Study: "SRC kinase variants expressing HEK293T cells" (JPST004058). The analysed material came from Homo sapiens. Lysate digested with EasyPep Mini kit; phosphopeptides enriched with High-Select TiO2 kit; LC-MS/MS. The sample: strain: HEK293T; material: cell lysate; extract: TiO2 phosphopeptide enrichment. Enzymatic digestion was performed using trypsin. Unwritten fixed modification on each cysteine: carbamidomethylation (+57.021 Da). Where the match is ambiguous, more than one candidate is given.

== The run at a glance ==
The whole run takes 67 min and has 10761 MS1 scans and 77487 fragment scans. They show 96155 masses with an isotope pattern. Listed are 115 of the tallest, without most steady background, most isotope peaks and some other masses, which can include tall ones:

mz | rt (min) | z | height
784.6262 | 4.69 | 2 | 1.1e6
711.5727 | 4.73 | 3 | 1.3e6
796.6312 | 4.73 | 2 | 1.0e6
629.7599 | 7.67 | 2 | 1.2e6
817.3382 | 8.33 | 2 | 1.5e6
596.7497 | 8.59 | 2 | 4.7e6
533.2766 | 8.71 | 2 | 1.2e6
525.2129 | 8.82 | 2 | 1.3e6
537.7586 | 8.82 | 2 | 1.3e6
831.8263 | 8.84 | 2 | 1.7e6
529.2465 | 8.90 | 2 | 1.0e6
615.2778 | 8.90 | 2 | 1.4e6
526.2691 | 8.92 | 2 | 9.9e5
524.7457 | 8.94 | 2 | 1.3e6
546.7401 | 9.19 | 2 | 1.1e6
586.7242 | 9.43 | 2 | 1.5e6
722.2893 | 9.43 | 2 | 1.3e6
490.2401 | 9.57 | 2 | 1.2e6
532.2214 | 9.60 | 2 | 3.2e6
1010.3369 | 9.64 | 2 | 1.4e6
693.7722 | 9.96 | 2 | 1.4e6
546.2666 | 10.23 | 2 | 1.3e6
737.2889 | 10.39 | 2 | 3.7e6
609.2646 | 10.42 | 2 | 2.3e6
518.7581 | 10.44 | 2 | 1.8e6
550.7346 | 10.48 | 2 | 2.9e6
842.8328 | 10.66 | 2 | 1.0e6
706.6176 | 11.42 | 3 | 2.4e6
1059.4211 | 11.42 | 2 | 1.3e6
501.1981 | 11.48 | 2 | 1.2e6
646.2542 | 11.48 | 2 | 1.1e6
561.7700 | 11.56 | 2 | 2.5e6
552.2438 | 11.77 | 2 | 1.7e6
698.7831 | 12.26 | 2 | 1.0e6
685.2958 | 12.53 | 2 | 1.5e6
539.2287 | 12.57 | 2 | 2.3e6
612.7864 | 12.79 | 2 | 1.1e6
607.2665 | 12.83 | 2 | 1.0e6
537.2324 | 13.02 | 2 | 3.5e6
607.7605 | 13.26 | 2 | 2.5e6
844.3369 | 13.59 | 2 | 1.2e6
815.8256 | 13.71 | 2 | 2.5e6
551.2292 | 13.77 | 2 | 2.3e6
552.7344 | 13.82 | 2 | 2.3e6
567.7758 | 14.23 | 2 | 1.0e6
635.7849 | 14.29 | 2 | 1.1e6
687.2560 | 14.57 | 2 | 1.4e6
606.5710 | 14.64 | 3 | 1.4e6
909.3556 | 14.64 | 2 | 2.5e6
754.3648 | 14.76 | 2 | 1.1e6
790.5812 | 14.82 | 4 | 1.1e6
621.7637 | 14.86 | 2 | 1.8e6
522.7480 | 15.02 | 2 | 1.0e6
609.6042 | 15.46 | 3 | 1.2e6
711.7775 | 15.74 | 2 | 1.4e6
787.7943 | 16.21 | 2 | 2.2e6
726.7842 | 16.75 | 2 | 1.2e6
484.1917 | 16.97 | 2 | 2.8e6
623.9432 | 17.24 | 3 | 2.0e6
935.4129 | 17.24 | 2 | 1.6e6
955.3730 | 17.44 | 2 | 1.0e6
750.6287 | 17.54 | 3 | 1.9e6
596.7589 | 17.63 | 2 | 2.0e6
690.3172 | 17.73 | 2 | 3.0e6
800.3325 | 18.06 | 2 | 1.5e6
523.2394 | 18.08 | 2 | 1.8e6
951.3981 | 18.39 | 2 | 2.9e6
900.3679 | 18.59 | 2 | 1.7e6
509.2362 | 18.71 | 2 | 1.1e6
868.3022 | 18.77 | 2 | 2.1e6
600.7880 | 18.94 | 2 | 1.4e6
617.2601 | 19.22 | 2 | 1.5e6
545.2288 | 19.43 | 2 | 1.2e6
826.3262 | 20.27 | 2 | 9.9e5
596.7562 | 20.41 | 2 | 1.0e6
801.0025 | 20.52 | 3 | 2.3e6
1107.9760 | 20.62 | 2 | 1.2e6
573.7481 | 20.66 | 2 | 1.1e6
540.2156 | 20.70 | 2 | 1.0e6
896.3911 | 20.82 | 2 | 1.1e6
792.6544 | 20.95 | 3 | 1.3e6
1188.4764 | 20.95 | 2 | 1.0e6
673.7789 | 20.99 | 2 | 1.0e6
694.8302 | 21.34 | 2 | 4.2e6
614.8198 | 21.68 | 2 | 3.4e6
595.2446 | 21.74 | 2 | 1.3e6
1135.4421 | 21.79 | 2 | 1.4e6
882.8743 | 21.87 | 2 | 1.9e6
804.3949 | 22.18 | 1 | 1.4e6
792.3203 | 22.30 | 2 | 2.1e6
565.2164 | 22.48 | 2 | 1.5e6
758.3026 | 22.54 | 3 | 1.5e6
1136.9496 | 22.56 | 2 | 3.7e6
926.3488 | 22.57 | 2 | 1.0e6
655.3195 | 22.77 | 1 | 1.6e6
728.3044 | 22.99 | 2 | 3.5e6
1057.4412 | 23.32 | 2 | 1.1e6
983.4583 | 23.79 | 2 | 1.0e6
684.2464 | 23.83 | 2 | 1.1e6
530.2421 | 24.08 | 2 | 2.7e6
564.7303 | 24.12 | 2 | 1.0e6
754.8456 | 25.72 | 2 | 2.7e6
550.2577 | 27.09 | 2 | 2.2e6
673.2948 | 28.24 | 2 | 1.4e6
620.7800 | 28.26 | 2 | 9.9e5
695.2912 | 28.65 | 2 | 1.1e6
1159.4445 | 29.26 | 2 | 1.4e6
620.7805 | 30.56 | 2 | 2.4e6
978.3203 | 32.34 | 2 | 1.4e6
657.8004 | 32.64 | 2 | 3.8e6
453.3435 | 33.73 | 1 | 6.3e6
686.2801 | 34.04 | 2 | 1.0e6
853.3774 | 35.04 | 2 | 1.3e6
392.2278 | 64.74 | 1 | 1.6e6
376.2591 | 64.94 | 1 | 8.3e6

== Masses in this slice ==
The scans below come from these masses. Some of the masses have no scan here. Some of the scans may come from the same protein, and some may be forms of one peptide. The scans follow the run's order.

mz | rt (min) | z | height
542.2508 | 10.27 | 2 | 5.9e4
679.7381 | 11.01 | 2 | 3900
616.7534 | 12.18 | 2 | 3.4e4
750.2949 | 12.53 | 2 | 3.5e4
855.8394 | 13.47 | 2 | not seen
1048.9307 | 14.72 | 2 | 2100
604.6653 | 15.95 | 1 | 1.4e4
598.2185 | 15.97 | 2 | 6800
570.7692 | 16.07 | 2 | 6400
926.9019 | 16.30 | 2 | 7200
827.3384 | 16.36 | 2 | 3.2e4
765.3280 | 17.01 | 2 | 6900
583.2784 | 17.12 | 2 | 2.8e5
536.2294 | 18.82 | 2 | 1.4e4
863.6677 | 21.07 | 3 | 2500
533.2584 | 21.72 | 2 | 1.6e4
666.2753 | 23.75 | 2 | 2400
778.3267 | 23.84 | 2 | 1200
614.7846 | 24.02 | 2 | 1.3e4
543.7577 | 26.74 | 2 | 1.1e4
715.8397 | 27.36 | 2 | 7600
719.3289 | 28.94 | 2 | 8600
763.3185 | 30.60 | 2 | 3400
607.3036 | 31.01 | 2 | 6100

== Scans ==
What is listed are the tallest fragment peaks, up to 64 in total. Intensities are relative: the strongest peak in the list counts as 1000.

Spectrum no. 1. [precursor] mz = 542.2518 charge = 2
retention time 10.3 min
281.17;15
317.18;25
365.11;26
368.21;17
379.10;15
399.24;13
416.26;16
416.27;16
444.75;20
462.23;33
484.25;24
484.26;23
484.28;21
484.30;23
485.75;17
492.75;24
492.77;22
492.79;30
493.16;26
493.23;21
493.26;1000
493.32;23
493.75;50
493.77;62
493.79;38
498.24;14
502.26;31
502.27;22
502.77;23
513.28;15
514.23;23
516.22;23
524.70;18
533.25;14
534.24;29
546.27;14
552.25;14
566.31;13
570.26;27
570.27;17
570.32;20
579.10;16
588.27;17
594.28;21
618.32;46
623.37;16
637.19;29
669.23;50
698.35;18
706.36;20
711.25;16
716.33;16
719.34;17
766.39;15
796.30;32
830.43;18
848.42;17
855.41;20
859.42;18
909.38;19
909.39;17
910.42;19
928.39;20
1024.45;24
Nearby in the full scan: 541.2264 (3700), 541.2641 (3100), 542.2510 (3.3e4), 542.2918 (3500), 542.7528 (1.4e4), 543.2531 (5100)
Candidate peptides:
  RAAS[Phospho]SDQLR [55%]
From: Tight junction protein 2 (TJP2, Q9UDY2), if the peptide is right
Annotated peaks: b3-H2O at 281.17, b4-H3PO4 at 368.21, y3-NH3 at 399.24, y3 at 416.26, precursor-H3PO4²⁺ at 493.26, y4-H2O at 513.28, precursor-H2O²⁺ at 533.25, b6-H3PO4 at 570.26, y5 at 618.32, b7 at 796.30, b8 at 909.38

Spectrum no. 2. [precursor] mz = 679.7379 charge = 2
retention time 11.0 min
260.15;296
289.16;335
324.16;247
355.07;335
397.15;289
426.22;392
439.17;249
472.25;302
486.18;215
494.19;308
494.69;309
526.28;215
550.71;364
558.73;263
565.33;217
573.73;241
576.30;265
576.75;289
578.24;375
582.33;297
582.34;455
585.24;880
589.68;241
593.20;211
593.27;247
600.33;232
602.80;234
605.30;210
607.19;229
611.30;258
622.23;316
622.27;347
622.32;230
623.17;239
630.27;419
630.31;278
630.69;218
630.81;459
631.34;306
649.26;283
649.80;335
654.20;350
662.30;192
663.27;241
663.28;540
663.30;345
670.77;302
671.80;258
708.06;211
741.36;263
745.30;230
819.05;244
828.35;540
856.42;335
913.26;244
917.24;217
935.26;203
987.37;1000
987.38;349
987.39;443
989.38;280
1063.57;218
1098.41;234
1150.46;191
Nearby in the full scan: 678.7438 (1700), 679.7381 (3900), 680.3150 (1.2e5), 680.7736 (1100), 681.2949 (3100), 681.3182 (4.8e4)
Candidate peptides:
  Y[Phospho]QCNQCSYR [85%]
From: Zinc finger protein 142 (ZNF142, P52746)
Annotated peaks: b2-NH3 at 355.07, y7²⁺ at 494.19, y7²⁺ iso1 at 494.69, y4 at 585.24, b6-NH3 at 917.24, y7 at 987.38, y8-NH3 at 1098.41

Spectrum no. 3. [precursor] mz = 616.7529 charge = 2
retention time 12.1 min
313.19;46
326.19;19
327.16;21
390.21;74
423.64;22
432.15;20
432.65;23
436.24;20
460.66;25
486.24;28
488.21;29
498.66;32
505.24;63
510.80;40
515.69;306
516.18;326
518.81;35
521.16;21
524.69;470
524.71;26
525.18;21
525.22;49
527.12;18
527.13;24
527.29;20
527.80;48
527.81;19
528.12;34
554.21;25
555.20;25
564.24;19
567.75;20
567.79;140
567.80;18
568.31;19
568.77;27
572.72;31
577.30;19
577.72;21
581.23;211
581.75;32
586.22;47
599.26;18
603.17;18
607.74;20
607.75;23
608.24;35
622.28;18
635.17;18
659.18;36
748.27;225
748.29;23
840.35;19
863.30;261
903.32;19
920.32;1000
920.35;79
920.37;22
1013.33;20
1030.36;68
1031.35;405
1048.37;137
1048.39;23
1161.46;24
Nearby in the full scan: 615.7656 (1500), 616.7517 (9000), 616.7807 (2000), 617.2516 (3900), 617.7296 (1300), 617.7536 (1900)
Candidate peptides:
  ALQGDY[Phospho]DQSR [99%]
From: Mitotic spindle assembly checkpoint protein MAD1 (MAD1L1, Q9Y6D9)
Annotated peaks: b3 at 313.19, y3 at 390.21, y6²⁺ at 432.15, y7²⁺ at 460.66, y4-NH3 at 488.21, y4 at 505.24, y8-H2O²⁺ at 515.69, y8-NH3²⁺ at 516.18, y8²⁺ at 524.69, y9-NH3²⁺ at 572.72, y9²⁺ at 581.23, precursor-H2O²⁺ at 607.75, precursor-NH3²⁺ at 608.24, y5 at 748.27, y6 at 863.30, y7 at 920.32, y8-H2O at 1030.36, y8-NH3 at 1031.35, y8 at 1048.37, y9 at 1161.46

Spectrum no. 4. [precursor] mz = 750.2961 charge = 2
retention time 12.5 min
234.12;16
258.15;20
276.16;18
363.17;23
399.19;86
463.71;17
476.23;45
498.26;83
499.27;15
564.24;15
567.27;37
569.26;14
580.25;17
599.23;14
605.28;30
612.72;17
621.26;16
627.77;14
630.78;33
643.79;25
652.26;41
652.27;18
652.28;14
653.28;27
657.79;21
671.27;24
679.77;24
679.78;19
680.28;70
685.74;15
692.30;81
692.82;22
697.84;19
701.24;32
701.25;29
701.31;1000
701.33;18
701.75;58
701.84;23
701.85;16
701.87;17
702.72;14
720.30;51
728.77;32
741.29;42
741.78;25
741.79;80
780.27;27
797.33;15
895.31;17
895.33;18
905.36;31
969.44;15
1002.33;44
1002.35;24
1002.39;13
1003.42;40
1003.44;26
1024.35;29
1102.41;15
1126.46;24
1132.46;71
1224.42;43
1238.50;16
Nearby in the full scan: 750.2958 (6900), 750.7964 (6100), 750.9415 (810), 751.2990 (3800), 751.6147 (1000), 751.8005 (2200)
Candidate peptides:
  ASTDVEMT[Phospho]SSAYR with an M+2 precursor [15%]
  ASTDVEMTS[Phospho]SAYR with an M+2 precursor [15%]
  ASTDVEMTSS[Phospho]AYR with an M+2 precursor [5%]
The doubt is over which residue is modified.
From: Histone-lysine N-methyltransferase NSD3 (NSD3, Q9BZ95), if the peptide is right
Annotated peaks for the first candidate: y7-H3PO4²⁺ at 399.19, y8-H3PO4²⁺ at 463.71, y7 at 895.33, b9 at 1002.35, y10 at 1238.50

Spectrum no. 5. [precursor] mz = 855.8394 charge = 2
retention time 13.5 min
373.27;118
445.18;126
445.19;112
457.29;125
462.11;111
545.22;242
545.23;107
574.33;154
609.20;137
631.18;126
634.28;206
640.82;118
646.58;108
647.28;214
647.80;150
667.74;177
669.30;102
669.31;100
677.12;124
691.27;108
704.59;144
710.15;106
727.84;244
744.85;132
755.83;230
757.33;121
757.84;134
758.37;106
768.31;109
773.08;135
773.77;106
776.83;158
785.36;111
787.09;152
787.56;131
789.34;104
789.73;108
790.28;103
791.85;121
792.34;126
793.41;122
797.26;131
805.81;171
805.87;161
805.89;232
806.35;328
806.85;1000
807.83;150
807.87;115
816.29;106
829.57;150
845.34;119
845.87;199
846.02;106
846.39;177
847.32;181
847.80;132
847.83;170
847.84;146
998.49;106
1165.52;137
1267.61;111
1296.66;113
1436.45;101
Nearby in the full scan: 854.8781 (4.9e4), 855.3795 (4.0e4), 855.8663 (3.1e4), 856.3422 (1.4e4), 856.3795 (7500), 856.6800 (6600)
Candidate peptides: not identified

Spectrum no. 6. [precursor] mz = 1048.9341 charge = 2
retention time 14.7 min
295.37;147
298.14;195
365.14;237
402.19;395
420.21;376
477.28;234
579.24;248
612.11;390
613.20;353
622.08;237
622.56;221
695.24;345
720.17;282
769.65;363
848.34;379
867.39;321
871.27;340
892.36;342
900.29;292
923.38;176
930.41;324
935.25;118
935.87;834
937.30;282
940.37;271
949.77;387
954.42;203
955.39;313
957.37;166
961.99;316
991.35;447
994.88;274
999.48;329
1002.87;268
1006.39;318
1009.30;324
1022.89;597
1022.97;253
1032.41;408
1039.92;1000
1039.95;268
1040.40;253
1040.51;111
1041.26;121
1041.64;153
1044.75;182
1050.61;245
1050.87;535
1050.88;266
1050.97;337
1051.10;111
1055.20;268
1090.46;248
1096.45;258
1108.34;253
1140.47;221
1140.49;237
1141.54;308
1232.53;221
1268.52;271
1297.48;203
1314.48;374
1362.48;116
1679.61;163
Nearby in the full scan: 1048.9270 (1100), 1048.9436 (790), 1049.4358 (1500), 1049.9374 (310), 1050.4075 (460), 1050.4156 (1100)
Candidate peptides:
  QVSSPY[Phospho]SQGESTCETQTK [75%]
  QVSSPYS[Phospho]QGESTCETQTK [10%]
The doubt is over which residue is modified.
From: Junctional cadherin 5-associated protein (JCAD, Q9P266)
Annotated peaks for the first candidate: b3-NH3 at 298.14, b4 at 402.19, y4 at 477.28, int PY[Phospho]SQG at 613.20, y14²⁺ at 848.34, y7 at 867.39, y8 at 954.42, b8 at 957.37, precursor-H2O²⁺ at 1039.92, precursor-NH3²⁺ at 1040.40, y10 at 1140.49, y11 at 1268.52, b12-NH3 at 1314.48

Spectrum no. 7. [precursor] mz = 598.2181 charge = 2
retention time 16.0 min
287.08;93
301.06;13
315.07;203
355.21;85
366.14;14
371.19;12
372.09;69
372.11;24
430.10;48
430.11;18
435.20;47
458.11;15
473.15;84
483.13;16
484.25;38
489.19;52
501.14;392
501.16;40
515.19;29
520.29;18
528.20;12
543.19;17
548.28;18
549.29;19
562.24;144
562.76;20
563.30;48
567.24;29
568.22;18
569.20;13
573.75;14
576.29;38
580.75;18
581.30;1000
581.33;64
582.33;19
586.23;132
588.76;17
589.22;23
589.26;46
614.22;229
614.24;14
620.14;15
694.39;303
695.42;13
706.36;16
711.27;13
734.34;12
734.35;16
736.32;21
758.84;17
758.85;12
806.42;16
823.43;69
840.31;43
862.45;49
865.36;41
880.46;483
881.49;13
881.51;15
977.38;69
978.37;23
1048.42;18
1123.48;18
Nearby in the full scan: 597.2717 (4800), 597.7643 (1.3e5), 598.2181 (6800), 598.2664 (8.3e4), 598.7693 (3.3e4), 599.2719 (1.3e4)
Candidate peptides:
  S[Phospho]YECLQCR [70%]
  SY[Phospho]ECLQCR [20%]
The doubt is over which residue is modified.
From: Zinc finger protein 567 (ZNF567, Q8N184)
Annotated peaks for the first candidate: y4 at 576.29, precursor-H2O²⁺ at 589.22, b4 at 620.14, y5 at 736.32, y6 at 865.36

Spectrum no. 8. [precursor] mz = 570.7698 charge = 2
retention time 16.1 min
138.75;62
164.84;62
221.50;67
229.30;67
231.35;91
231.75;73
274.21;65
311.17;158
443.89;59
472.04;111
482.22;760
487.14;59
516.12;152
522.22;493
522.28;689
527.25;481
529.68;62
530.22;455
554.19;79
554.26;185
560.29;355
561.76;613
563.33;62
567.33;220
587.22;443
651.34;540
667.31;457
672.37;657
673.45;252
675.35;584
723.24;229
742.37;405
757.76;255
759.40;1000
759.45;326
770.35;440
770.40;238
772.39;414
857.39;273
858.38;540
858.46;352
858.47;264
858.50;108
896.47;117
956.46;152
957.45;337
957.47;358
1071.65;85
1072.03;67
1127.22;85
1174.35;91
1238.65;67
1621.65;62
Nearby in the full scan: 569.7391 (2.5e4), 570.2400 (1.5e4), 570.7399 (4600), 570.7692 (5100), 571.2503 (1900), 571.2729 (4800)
Candidate peptides:
  SPVSSQQS[Phospho]LK [95%]
  SPVSS[Phospho]QQSLK [5%]
The doubt is over which residue is modified.
From: GRIP and coiled-coil domain-containing protein 2 (GCC2, Q8IWJ2)
Annotated peaks for the first candidate: y9²⁺ at 527.25, precursor-H2O²⁺ at 561.76, y6-H3PO4 at 672.37, y7-H3PO4 at 759.40, y6 at 770.35, y7 at 857.39, y8-H3PO4 at 858.47, b9-H3PO4 at 896.47, y8 at 956.46

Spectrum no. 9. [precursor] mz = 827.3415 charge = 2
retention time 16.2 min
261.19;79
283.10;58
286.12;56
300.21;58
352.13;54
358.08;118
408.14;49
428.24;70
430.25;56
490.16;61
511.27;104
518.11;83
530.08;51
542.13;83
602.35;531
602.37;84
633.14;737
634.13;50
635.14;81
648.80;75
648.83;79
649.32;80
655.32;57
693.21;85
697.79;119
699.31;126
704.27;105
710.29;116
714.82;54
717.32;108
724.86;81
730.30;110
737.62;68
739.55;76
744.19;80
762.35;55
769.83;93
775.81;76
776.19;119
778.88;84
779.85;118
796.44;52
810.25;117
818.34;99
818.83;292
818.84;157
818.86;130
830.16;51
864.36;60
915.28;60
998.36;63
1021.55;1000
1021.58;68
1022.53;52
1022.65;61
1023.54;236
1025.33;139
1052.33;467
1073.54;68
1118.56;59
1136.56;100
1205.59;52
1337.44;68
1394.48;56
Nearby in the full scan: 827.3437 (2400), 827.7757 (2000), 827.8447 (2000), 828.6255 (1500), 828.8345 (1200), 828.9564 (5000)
Candidate peptides:
  NY[Phospho]CDPQGHPSTGLK [99%]
From: Nibrin (NBN, O60934)
Annotated peaks: b2 at 358.08, y10²⁺ at 511.27, b3 at 518.11, y6 at 602.35, b4 at 633.14, y12²⁺ at 648.80, y8 at 796.44, precursor-H2O²⁺ at 818.34, precursor-NH3²⁺ at 818.83, precursor-H2O²⁺ iso1 at 818.84, b7 at 915.28, y10 at 1021.55, b8 at 1052.33, y11-H2O at 1118.56, y11 at 1136.56, b11 at 1337.44, b12 at 1394.48

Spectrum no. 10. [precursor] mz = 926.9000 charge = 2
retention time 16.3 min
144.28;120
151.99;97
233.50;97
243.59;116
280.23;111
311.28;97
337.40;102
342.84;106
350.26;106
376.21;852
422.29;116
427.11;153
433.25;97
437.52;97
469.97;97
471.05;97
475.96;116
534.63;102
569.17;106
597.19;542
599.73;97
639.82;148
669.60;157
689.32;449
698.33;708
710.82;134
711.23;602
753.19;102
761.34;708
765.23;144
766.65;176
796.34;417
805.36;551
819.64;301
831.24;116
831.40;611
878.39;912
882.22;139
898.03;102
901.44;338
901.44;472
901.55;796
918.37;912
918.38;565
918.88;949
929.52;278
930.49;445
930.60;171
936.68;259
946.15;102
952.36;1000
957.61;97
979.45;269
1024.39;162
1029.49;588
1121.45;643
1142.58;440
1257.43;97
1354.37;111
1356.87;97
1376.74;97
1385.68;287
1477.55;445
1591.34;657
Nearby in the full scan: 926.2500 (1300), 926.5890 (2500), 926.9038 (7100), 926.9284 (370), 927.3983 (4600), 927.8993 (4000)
Candidate peptides:
  SQY[Phospho]HDLQAPDNQQTK [60%]
  S[Phospho]QYHDLQAPDNQQTK [25%]
The doubt is over which residue is modified.
From: SH2 domain-containing protein 4A (SH2D4A, Q9H788)
Annotated peaks for the first candidate: y3 at 376.21, y12-NH3²⁺ at 689.32, y8 at 901.44, precursor-NH3²⁺ at 918.38, precursor-NH3²⁺ iso1 at 918.88, b7 at 952.36, y9 at 1029.49, y10 at 1142.58, b12 at 1477.55

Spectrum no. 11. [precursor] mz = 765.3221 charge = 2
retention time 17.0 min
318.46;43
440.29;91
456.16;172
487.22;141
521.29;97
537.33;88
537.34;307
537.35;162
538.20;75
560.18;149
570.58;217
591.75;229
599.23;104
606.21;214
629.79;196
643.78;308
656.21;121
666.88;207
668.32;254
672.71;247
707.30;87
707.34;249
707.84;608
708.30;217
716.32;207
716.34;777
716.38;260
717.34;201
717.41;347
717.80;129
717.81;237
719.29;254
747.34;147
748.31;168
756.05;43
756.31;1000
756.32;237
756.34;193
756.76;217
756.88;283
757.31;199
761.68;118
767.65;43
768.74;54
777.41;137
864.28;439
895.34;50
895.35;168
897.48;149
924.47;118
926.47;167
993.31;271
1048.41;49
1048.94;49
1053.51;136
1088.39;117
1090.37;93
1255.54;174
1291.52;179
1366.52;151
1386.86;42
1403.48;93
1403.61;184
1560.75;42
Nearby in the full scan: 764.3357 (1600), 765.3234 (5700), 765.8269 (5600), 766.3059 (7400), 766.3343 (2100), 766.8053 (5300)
Candidate peptides:
  HT[Phospho]SAEEEEPPPVK [50%]
  HTS[Phospho]AEEEEPPPVK [40%]
The doubt is over which residue is modified.
From: Histone-lysine N-methyltransferase NSD3 (NSD3, Q9BZ95)
Annotated peaks for the first candidate: y4 at 440.29, y5 at 537.34, precursor-H3PO4²⁺ at 716.34, precursor-H2O²⁺ at 756.32, y7-H2O at 777.41, b7 at 864.28, b8-H3PO4 at 895.35, y8 at 924.47, b8 at 993.31, y9 at 1053.51, b9 at 1090.37

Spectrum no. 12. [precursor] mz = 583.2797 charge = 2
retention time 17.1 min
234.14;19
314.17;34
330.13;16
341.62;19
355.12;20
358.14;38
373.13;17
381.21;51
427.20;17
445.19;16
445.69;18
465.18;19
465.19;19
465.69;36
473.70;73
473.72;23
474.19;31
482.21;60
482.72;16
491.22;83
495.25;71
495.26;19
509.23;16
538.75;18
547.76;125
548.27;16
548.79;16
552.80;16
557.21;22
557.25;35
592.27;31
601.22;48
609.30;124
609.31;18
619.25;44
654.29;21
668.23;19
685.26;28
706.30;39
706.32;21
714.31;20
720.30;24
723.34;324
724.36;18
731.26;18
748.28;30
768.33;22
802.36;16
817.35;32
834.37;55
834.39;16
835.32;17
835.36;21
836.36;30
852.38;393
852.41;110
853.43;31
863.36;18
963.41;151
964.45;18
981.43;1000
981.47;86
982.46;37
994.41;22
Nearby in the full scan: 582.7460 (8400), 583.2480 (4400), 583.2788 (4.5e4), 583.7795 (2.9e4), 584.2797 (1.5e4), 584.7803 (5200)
Candidate peptides:
  AIEENNNFSK [75%]
  ALEENNNFSK [25%]
Leucine and isoleucine cannot be told apart here.
From: Stathmin (STMN1, P16949) (or a close relative)
Annotated peaks for the first candidate: y2 at 234.14, b3 at 314.17, int ENN at 358.14, int EEN at 373.13, y3 at 381.21, y8-H2O²⁺ at 482.21, y8²⁺ at 491.22, y4 at 495.25, y9-H2O²⁺ at 538.75, y9²⁺ at 547.76, b5 at 557.25, y5-NH3 at 592.27, y5 at 609.30, y6-NH3 at 706.32, y6 at 723.34, y7-H2O at 834.37, y7-NH3 at 835.36, y7 at 852.38, y8-H2O at 963.41, y8 at 981.43

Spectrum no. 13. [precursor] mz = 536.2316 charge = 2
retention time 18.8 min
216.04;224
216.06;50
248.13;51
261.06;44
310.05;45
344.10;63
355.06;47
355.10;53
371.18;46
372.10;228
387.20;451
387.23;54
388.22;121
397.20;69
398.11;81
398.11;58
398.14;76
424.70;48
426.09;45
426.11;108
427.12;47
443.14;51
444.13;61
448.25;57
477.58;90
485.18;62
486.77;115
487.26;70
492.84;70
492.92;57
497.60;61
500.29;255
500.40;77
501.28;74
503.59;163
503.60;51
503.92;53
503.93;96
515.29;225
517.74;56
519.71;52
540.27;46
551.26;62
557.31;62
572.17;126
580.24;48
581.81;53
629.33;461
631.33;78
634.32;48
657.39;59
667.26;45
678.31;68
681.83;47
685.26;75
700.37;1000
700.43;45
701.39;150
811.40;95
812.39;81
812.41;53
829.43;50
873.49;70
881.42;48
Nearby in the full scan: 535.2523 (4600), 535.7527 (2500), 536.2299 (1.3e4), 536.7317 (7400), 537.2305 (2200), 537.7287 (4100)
Candidate peptides:
  Y[Phospho]QAEIPDR [99%]
From: Metastasis-associated protein MTA2 (MTA2, O94776)
Annotated peaks: a1 at 216.04, a2 at 344.10, b2-NH3 at 355.06, b2 at 372.10, y3 at 387.20, b3-NH3 at 426.11, b3 at 443.14, y4 at 500.29, b4 at 572.17, y5 at 629.33, b5 at 685.26, y6 at 700.37, y7-NH3 at 811.40

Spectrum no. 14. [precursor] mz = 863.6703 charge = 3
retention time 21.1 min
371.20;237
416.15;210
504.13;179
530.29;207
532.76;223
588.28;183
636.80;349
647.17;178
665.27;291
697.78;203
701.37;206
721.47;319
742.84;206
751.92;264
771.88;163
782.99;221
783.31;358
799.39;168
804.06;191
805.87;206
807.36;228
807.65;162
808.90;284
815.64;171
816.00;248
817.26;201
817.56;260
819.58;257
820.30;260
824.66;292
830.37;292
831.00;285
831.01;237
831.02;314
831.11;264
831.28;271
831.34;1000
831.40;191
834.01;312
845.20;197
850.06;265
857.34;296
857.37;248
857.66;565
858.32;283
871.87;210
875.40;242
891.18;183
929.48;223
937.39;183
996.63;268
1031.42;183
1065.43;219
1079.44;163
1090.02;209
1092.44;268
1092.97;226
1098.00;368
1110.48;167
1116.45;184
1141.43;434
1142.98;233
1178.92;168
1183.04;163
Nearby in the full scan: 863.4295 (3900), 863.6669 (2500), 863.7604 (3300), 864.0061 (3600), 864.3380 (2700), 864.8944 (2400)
Candidate peptides:
  GSYGS[Phospho]DAEEEEY[Phospho]RQQLSEHSK [60%]
  GSY[Phospho]GSDAEEEEY[Phospho]RQQLSEHSK [20%]
The doubt is over which residue is modified.
From: Tight junction protein 2 (TJP2, Q9UDY2), if the peptide is right
Annotated peaks for the first candidate: y3 at 371.20, b6 at 647.17, y11²⁺ at 742.84, y12²⁺ at 807.36, b13²⁺ at 817.26, precursor-H3PO4³⁺ at 831.00, precursor-H2O³⁺ at 857.66, y13²⁺ at 871.87, y18-H3PO4²⁺ at 1092.44, y18²⁺ at 1141.43

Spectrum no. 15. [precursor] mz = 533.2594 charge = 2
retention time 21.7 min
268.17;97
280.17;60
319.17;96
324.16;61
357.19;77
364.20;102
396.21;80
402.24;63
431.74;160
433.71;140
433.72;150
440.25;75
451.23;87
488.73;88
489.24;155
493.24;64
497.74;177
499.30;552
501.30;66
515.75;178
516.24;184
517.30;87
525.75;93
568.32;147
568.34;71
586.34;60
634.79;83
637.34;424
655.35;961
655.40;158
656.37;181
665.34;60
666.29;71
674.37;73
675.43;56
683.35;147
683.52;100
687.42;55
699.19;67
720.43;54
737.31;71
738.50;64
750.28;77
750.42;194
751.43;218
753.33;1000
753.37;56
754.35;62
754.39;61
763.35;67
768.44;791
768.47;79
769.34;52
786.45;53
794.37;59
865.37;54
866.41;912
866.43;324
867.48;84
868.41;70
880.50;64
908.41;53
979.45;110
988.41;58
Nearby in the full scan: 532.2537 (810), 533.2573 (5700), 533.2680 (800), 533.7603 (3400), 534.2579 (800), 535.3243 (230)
Candidate peptides:
  AQISS[Phospho]PNLR [99%]
From: SH3 and PX domain-containing protein 2A (SH3PXD2A, Q5TCZ1)
Annotated peaks: y3 at 402.24, y7²⁺ at 433.71, y8-H2O²⁺ at 488.73, y8²⁺ at 497.74, y4 at 499.30, y5-H3PO4 at 568.32, y6-H3PO4 at 655.35, y5 at 666.29, y6 at 753.33, y7-H3PO4 at 768.44, y7 at 866.41

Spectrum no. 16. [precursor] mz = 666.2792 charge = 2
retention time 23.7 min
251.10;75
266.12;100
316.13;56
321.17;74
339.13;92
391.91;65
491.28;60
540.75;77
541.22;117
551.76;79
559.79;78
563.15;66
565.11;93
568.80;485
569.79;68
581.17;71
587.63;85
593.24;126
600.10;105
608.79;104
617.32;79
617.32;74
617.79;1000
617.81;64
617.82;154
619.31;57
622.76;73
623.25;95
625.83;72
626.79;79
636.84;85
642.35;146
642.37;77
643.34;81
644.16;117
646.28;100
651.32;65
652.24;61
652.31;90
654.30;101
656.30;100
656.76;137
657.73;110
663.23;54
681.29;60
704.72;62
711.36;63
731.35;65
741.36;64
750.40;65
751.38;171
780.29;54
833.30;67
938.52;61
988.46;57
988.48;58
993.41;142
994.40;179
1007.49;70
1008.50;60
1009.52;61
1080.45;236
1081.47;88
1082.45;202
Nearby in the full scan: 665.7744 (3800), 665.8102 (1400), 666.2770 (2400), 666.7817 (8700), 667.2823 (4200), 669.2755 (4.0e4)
Candidate peptides:
  SYSY[Phospho]VCGISSK with an M+1 precursor [75%]
From: GMP synthase [glutamine-hydrolyzing] (GMPS, P49915), if the peptide is right
Annotated peaks: b2 at 251.10, y3 at 321.17, y5 at 491.28, b4-H2O at 563.15, b4 at 581.17, y6 at 651.32, precursor-H2O²⁺ at 656.76, y8 at 993.41, y9 at 1080.45

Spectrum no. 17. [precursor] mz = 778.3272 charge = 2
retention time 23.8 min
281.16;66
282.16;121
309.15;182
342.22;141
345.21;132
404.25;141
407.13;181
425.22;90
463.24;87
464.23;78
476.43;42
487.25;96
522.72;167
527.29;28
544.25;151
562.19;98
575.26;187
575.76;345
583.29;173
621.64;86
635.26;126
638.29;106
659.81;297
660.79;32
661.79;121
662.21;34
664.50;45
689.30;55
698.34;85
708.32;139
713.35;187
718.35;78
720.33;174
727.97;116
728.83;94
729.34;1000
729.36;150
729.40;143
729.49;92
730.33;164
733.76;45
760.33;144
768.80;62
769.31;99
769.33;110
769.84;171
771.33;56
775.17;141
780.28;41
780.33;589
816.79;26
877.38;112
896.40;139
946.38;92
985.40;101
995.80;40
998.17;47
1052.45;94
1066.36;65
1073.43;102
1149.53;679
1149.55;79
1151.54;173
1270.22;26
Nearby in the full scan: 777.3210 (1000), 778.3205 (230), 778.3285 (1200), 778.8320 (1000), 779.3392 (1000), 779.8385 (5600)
Candidate peptides: not identified

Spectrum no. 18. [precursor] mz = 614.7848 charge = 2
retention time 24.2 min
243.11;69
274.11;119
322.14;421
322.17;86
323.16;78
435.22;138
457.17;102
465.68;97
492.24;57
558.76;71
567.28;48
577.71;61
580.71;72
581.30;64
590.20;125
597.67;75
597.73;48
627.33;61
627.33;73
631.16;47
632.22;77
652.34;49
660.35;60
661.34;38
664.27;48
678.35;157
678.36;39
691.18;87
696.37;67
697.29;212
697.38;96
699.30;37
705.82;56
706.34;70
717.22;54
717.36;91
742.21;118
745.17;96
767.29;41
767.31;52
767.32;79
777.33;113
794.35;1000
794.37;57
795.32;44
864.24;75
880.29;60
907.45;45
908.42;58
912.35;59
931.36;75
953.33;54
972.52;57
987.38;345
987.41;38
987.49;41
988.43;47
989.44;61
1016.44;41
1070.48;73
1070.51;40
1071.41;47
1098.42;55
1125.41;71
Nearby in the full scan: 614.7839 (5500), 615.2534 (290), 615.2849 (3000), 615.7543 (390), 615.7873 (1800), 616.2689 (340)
Candidate peptides:
  SAYLPGQTS[Phospho]PK [90%]
  SAYLPGQT[Phospho]SPK [10%]
The doubt is over which residue is modified.
From: BTB/POZ domain-containing protein 7 (BTBD7, Q9P203)
Annotated peaks for the first candidate: b3 at 322.14, b4 at 435.22, y7-H3PO4 at 696.37, y6 at 697.29, b7 at 717.36, y7-NH3 at 777.33, y7 at 794.35, y9-H3PO4 at 972.52, y9 at 1070.48

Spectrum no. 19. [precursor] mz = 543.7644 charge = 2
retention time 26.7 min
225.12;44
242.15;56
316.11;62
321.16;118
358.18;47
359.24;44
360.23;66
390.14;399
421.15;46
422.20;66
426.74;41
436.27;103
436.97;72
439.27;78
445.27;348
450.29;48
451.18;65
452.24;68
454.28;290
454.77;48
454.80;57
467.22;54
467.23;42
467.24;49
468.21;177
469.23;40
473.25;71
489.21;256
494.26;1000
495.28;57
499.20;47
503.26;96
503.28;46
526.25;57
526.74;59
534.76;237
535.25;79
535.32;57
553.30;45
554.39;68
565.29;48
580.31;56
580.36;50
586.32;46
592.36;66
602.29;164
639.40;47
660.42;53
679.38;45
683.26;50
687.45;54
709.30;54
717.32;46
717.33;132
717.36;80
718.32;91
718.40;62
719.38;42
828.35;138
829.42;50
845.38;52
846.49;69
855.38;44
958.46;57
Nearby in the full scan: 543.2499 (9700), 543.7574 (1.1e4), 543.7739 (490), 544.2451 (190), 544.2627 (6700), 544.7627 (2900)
Candidate peptides:
  QLQDIVY[Phospho]K [99%]
From: Polycomb group RING finger protein 6 (PCGF6, Q9BYE7)
Annotated peaks: b2-NH3 at 225.12, b2 at 242.15, y2 at 390.14, b4-H2O at 467.22, b4-NH3 at 468.21, y3 at 489.21, precursor-H2O²⁺ at 534.76, precursor-NH3²⁺ at 535.25, b5-H2O at 580.31, y4 at 602.29, b6-H2O at 679.38, y5 at 717.32, y6-NH3 at 828.35, y6 at 845.38, y7 at 958.46

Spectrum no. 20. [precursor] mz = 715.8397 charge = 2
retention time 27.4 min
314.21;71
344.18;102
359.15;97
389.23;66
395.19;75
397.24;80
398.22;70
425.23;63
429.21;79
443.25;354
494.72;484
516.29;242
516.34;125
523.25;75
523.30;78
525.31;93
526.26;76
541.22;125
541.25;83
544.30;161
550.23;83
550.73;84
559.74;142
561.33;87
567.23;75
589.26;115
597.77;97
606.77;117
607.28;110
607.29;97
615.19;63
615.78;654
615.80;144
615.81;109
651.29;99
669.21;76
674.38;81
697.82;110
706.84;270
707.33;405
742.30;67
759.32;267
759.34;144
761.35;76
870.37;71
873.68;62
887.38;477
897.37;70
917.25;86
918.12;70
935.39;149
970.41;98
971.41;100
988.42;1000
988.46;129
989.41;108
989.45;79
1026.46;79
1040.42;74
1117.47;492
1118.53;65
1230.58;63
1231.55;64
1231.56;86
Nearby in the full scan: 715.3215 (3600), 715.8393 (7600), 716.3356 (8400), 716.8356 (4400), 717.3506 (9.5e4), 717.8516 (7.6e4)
Candidate peptides:
  SLLETQY[Phospho]QNVR [99%]
From: N-alpha-acetyltransferase 80 (NAA80, Q93015)
Annotated peaks: b3 at 314.21, int LET at 344.18, b4-H2O at 425.23, b4 at 443.25, y7²⁺ at 494.72, y4 at 516.29, b5 at 544.30, y8-H2O²⁺ at 550.23, y8-NH3²⁺ at 550.73, y9-H2O²⁺ at 606.77, y9-NH3²⁺ at 607.28, y9²⁺ at 615.78, precursor-H2O²⁺ at 706.84, precursor-NH3²⁺ at 707.33, y5-NH3 at 742.30, y5 at 759.32, y6 at 887.38, b7-H2O at 897.37, y7-H2O at 970.41, y7-NH3 at 971.41, y7 at 988.42, y8 at 1117.47

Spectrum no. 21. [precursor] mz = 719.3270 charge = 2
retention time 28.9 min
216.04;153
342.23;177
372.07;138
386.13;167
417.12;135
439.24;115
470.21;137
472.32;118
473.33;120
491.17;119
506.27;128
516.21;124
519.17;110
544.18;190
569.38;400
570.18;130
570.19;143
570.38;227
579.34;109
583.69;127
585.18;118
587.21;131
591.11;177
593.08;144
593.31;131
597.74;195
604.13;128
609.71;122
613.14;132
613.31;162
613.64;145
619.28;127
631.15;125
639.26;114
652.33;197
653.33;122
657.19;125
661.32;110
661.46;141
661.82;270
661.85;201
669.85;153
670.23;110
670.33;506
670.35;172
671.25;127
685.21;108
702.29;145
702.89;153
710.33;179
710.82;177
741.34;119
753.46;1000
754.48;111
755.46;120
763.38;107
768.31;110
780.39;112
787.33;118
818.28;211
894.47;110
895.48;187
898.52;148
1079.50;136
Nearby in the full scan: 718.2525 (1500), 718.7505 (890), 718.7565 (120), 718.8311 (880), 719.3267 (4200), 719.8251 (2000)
Candidate peptides:
  NSGSDGS[Phospho]PSPLLAR [60%]
  NSGS[Phospho]DGSPSPLLAR [20%]
  NS[Phospho]GSDGSPSPLLAR [5%]
The doubt is over which residue is modified.
From: Nck-associated protein 5-like (NCKAP5L, Q9HCH0)
Annotated peaks for the first candidate: y4 at 472.32, y5 at 569.38, b7-H3PO4 at 587.21, y13-H3PO4²⁺ at 613.31, precursor-H3PO4²⁺ at 670.33, precursor-H2O²⁺ at 710.33, precursor-NH3²⁺ at 710.82, y7 at 753.46

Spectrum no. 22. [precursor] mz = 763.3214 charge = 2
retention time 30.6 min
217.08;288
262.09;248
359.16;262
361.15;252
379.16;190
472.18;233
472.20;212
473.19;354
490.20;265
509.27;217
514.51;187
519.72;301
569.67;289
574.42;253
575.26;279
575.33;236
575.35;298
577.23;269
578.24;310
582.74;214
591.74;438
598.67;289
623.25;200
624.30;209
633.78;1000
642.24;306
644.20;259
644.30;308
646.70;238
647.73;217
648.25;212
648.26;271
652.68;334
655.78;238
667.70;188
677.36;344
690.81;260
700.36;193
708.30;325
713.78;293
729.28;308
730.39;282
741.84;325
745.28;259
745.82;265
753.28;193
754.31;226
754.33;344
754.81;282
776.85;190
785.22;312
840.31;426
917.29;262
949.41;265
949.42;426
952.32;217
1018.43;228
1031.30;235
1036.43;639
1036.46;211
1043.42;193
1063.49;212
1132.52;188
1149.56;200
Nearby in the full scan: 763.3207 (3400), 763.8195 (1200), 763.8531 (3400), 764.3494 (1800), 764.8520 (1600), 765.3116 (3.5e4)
Candidate peptides:
  METQSMY[Phospho]VSELK [85%]
From: TNF receptor-associated factor 6 (TRAF6, Q9Y4K3)
Annotated peaks: b4-H2O at 472.18, b4 at 490.20, y5 at 575.33, b5 at 577.23, y9²⁺ at 582.74, precursor-H2O²⁺ at 754.31, precursor-NH3²⁺ at 754.81, y7 at 949.41, y8-H2O at 1018.43, y8 at 1036.43

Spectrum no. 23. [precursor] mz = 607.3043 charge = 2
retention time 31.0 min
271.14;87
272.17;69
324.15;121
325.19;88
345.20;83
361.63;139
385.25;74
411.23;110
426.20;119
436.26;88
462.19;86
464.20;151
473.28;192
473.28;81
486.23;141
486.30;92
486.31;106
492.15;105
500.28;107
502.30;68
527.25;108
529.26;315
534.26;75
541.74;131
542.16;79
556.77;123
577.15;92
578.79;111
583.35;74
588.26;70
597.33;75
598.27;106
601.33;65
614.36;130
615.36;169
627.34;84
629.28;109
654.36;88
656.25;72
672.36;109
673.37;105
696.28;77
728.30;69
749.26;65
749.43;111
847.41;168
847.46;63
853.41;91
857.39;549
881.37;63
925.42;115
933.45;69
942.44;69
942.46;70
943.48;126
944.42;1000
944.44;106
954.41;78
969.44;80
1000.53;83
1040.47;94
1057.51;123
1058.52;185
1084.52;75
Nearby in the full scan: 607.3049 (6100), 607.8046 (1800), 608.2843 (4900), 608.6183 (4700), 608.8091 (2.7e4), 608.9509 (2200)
Candidate peptides:
  GVISY[Phospho]QTLPR [99%]
From: Pleckstrin homology domain-containing family A member 5 (PLEKHA5, Q9HAU0)
Annotated peaks: y2 at 272.17, y3 at 385.25, y7-NH3²⁺ at 464.20, y4 at 486.30, y8²⁺ at 529.26, y9²⁺ at 578.79, y5-NH3 at 597.33, y5 at 614.36, b6 at 728.30, y6 at 857.39, b8-NH3 at 925.42, b8 at 942.44, y7 at 944.42, y8-NH3 at 1040.47, y8 at 1057.51

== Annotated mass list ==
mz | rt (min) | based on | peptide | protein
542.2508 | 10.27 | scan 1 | RAAS[Phospho]SDQLR (uncertain) | TJP2, if the peptide is right
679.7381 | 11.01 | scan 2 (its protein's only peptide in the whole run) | Y[Phospho]QCNQCSYR | ZNF142 (rests on one peptide)
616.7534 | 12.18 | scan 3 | ALQGDY[Phospho]DQSR | MAD1L1
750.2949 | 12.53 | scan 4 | ASTDVEMT[Phospho]SSAYR with an M+2 precursor (only a guess) | NSD3, if the peptide is right
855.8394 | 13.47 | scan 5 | no label | -
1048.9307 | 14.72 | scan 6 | QVSSPY[Phospho]SQGESTCETQTK (site uncertain) | JCAD
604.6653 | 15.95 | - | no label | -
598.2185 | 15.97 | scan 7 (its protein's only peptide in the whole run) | S[Phospho]YECLQCR (site uncertain) | ZNF567 (rests on one peptide)
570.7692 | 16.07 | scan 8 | SPVSSQQS[Phospho]LK (site uncertain) | GCC2
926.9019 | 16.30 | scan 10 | SQY[Phospho]HDLQAPDNQQTK (site uncertain) | SH2D4A
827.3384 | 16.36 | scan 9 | NY[Phospho]CDPQGHPSTGLK | NBN
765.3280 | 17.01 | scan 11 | HT[Phospho]SAEEEEPPPVK (site uncertain) | NSD3
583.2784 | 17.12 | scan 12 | AIEENNNFSK (I or L uncertain) | STMN1 (or a close relative)
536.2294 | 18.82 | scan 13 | Y[Phospho]QAEIPDR | MTA2
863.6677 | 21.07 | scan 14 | GSYGS[Phospho]DAEEEEY[Phospho]RQQLSEHSK (uncertain) | TJP2, if the peptide is right
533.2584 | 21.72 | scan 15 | AQISS[Phospho]PNLR | SH3PXD2A
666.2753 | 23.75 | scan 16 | SYSY[Phospho]VCGISSK with an M+1 precursor (uncertain) | GMPS, if the peptide is right
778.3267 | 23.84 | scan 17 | no label | -
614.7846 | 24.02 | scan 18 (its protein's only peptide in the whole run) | SAYLPGQTS[Phospho]PK (site uncertain) | BTBD7 (rests on one peptide)
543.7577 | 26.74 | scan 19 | QLQDIVY[Phospho]K | PCGF6
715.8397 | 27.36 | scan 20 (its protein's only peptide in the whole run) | SLLETQY[Phospho]QNVR | NAA80 (rests on one peptide)
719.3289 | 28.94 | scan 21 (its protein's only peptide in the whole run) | NSGSDGS[Phospho]PSPLLAR (site uncertain) | NCKAP5L (rests on one peptide)
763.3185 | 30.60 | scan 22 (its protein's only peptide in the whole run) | METQSMY[Phospho]VSELK | TRAF6 (rests on one peptide)
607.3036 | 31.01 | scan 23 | GVISY[Phospho]QTLPR | PLEKHA5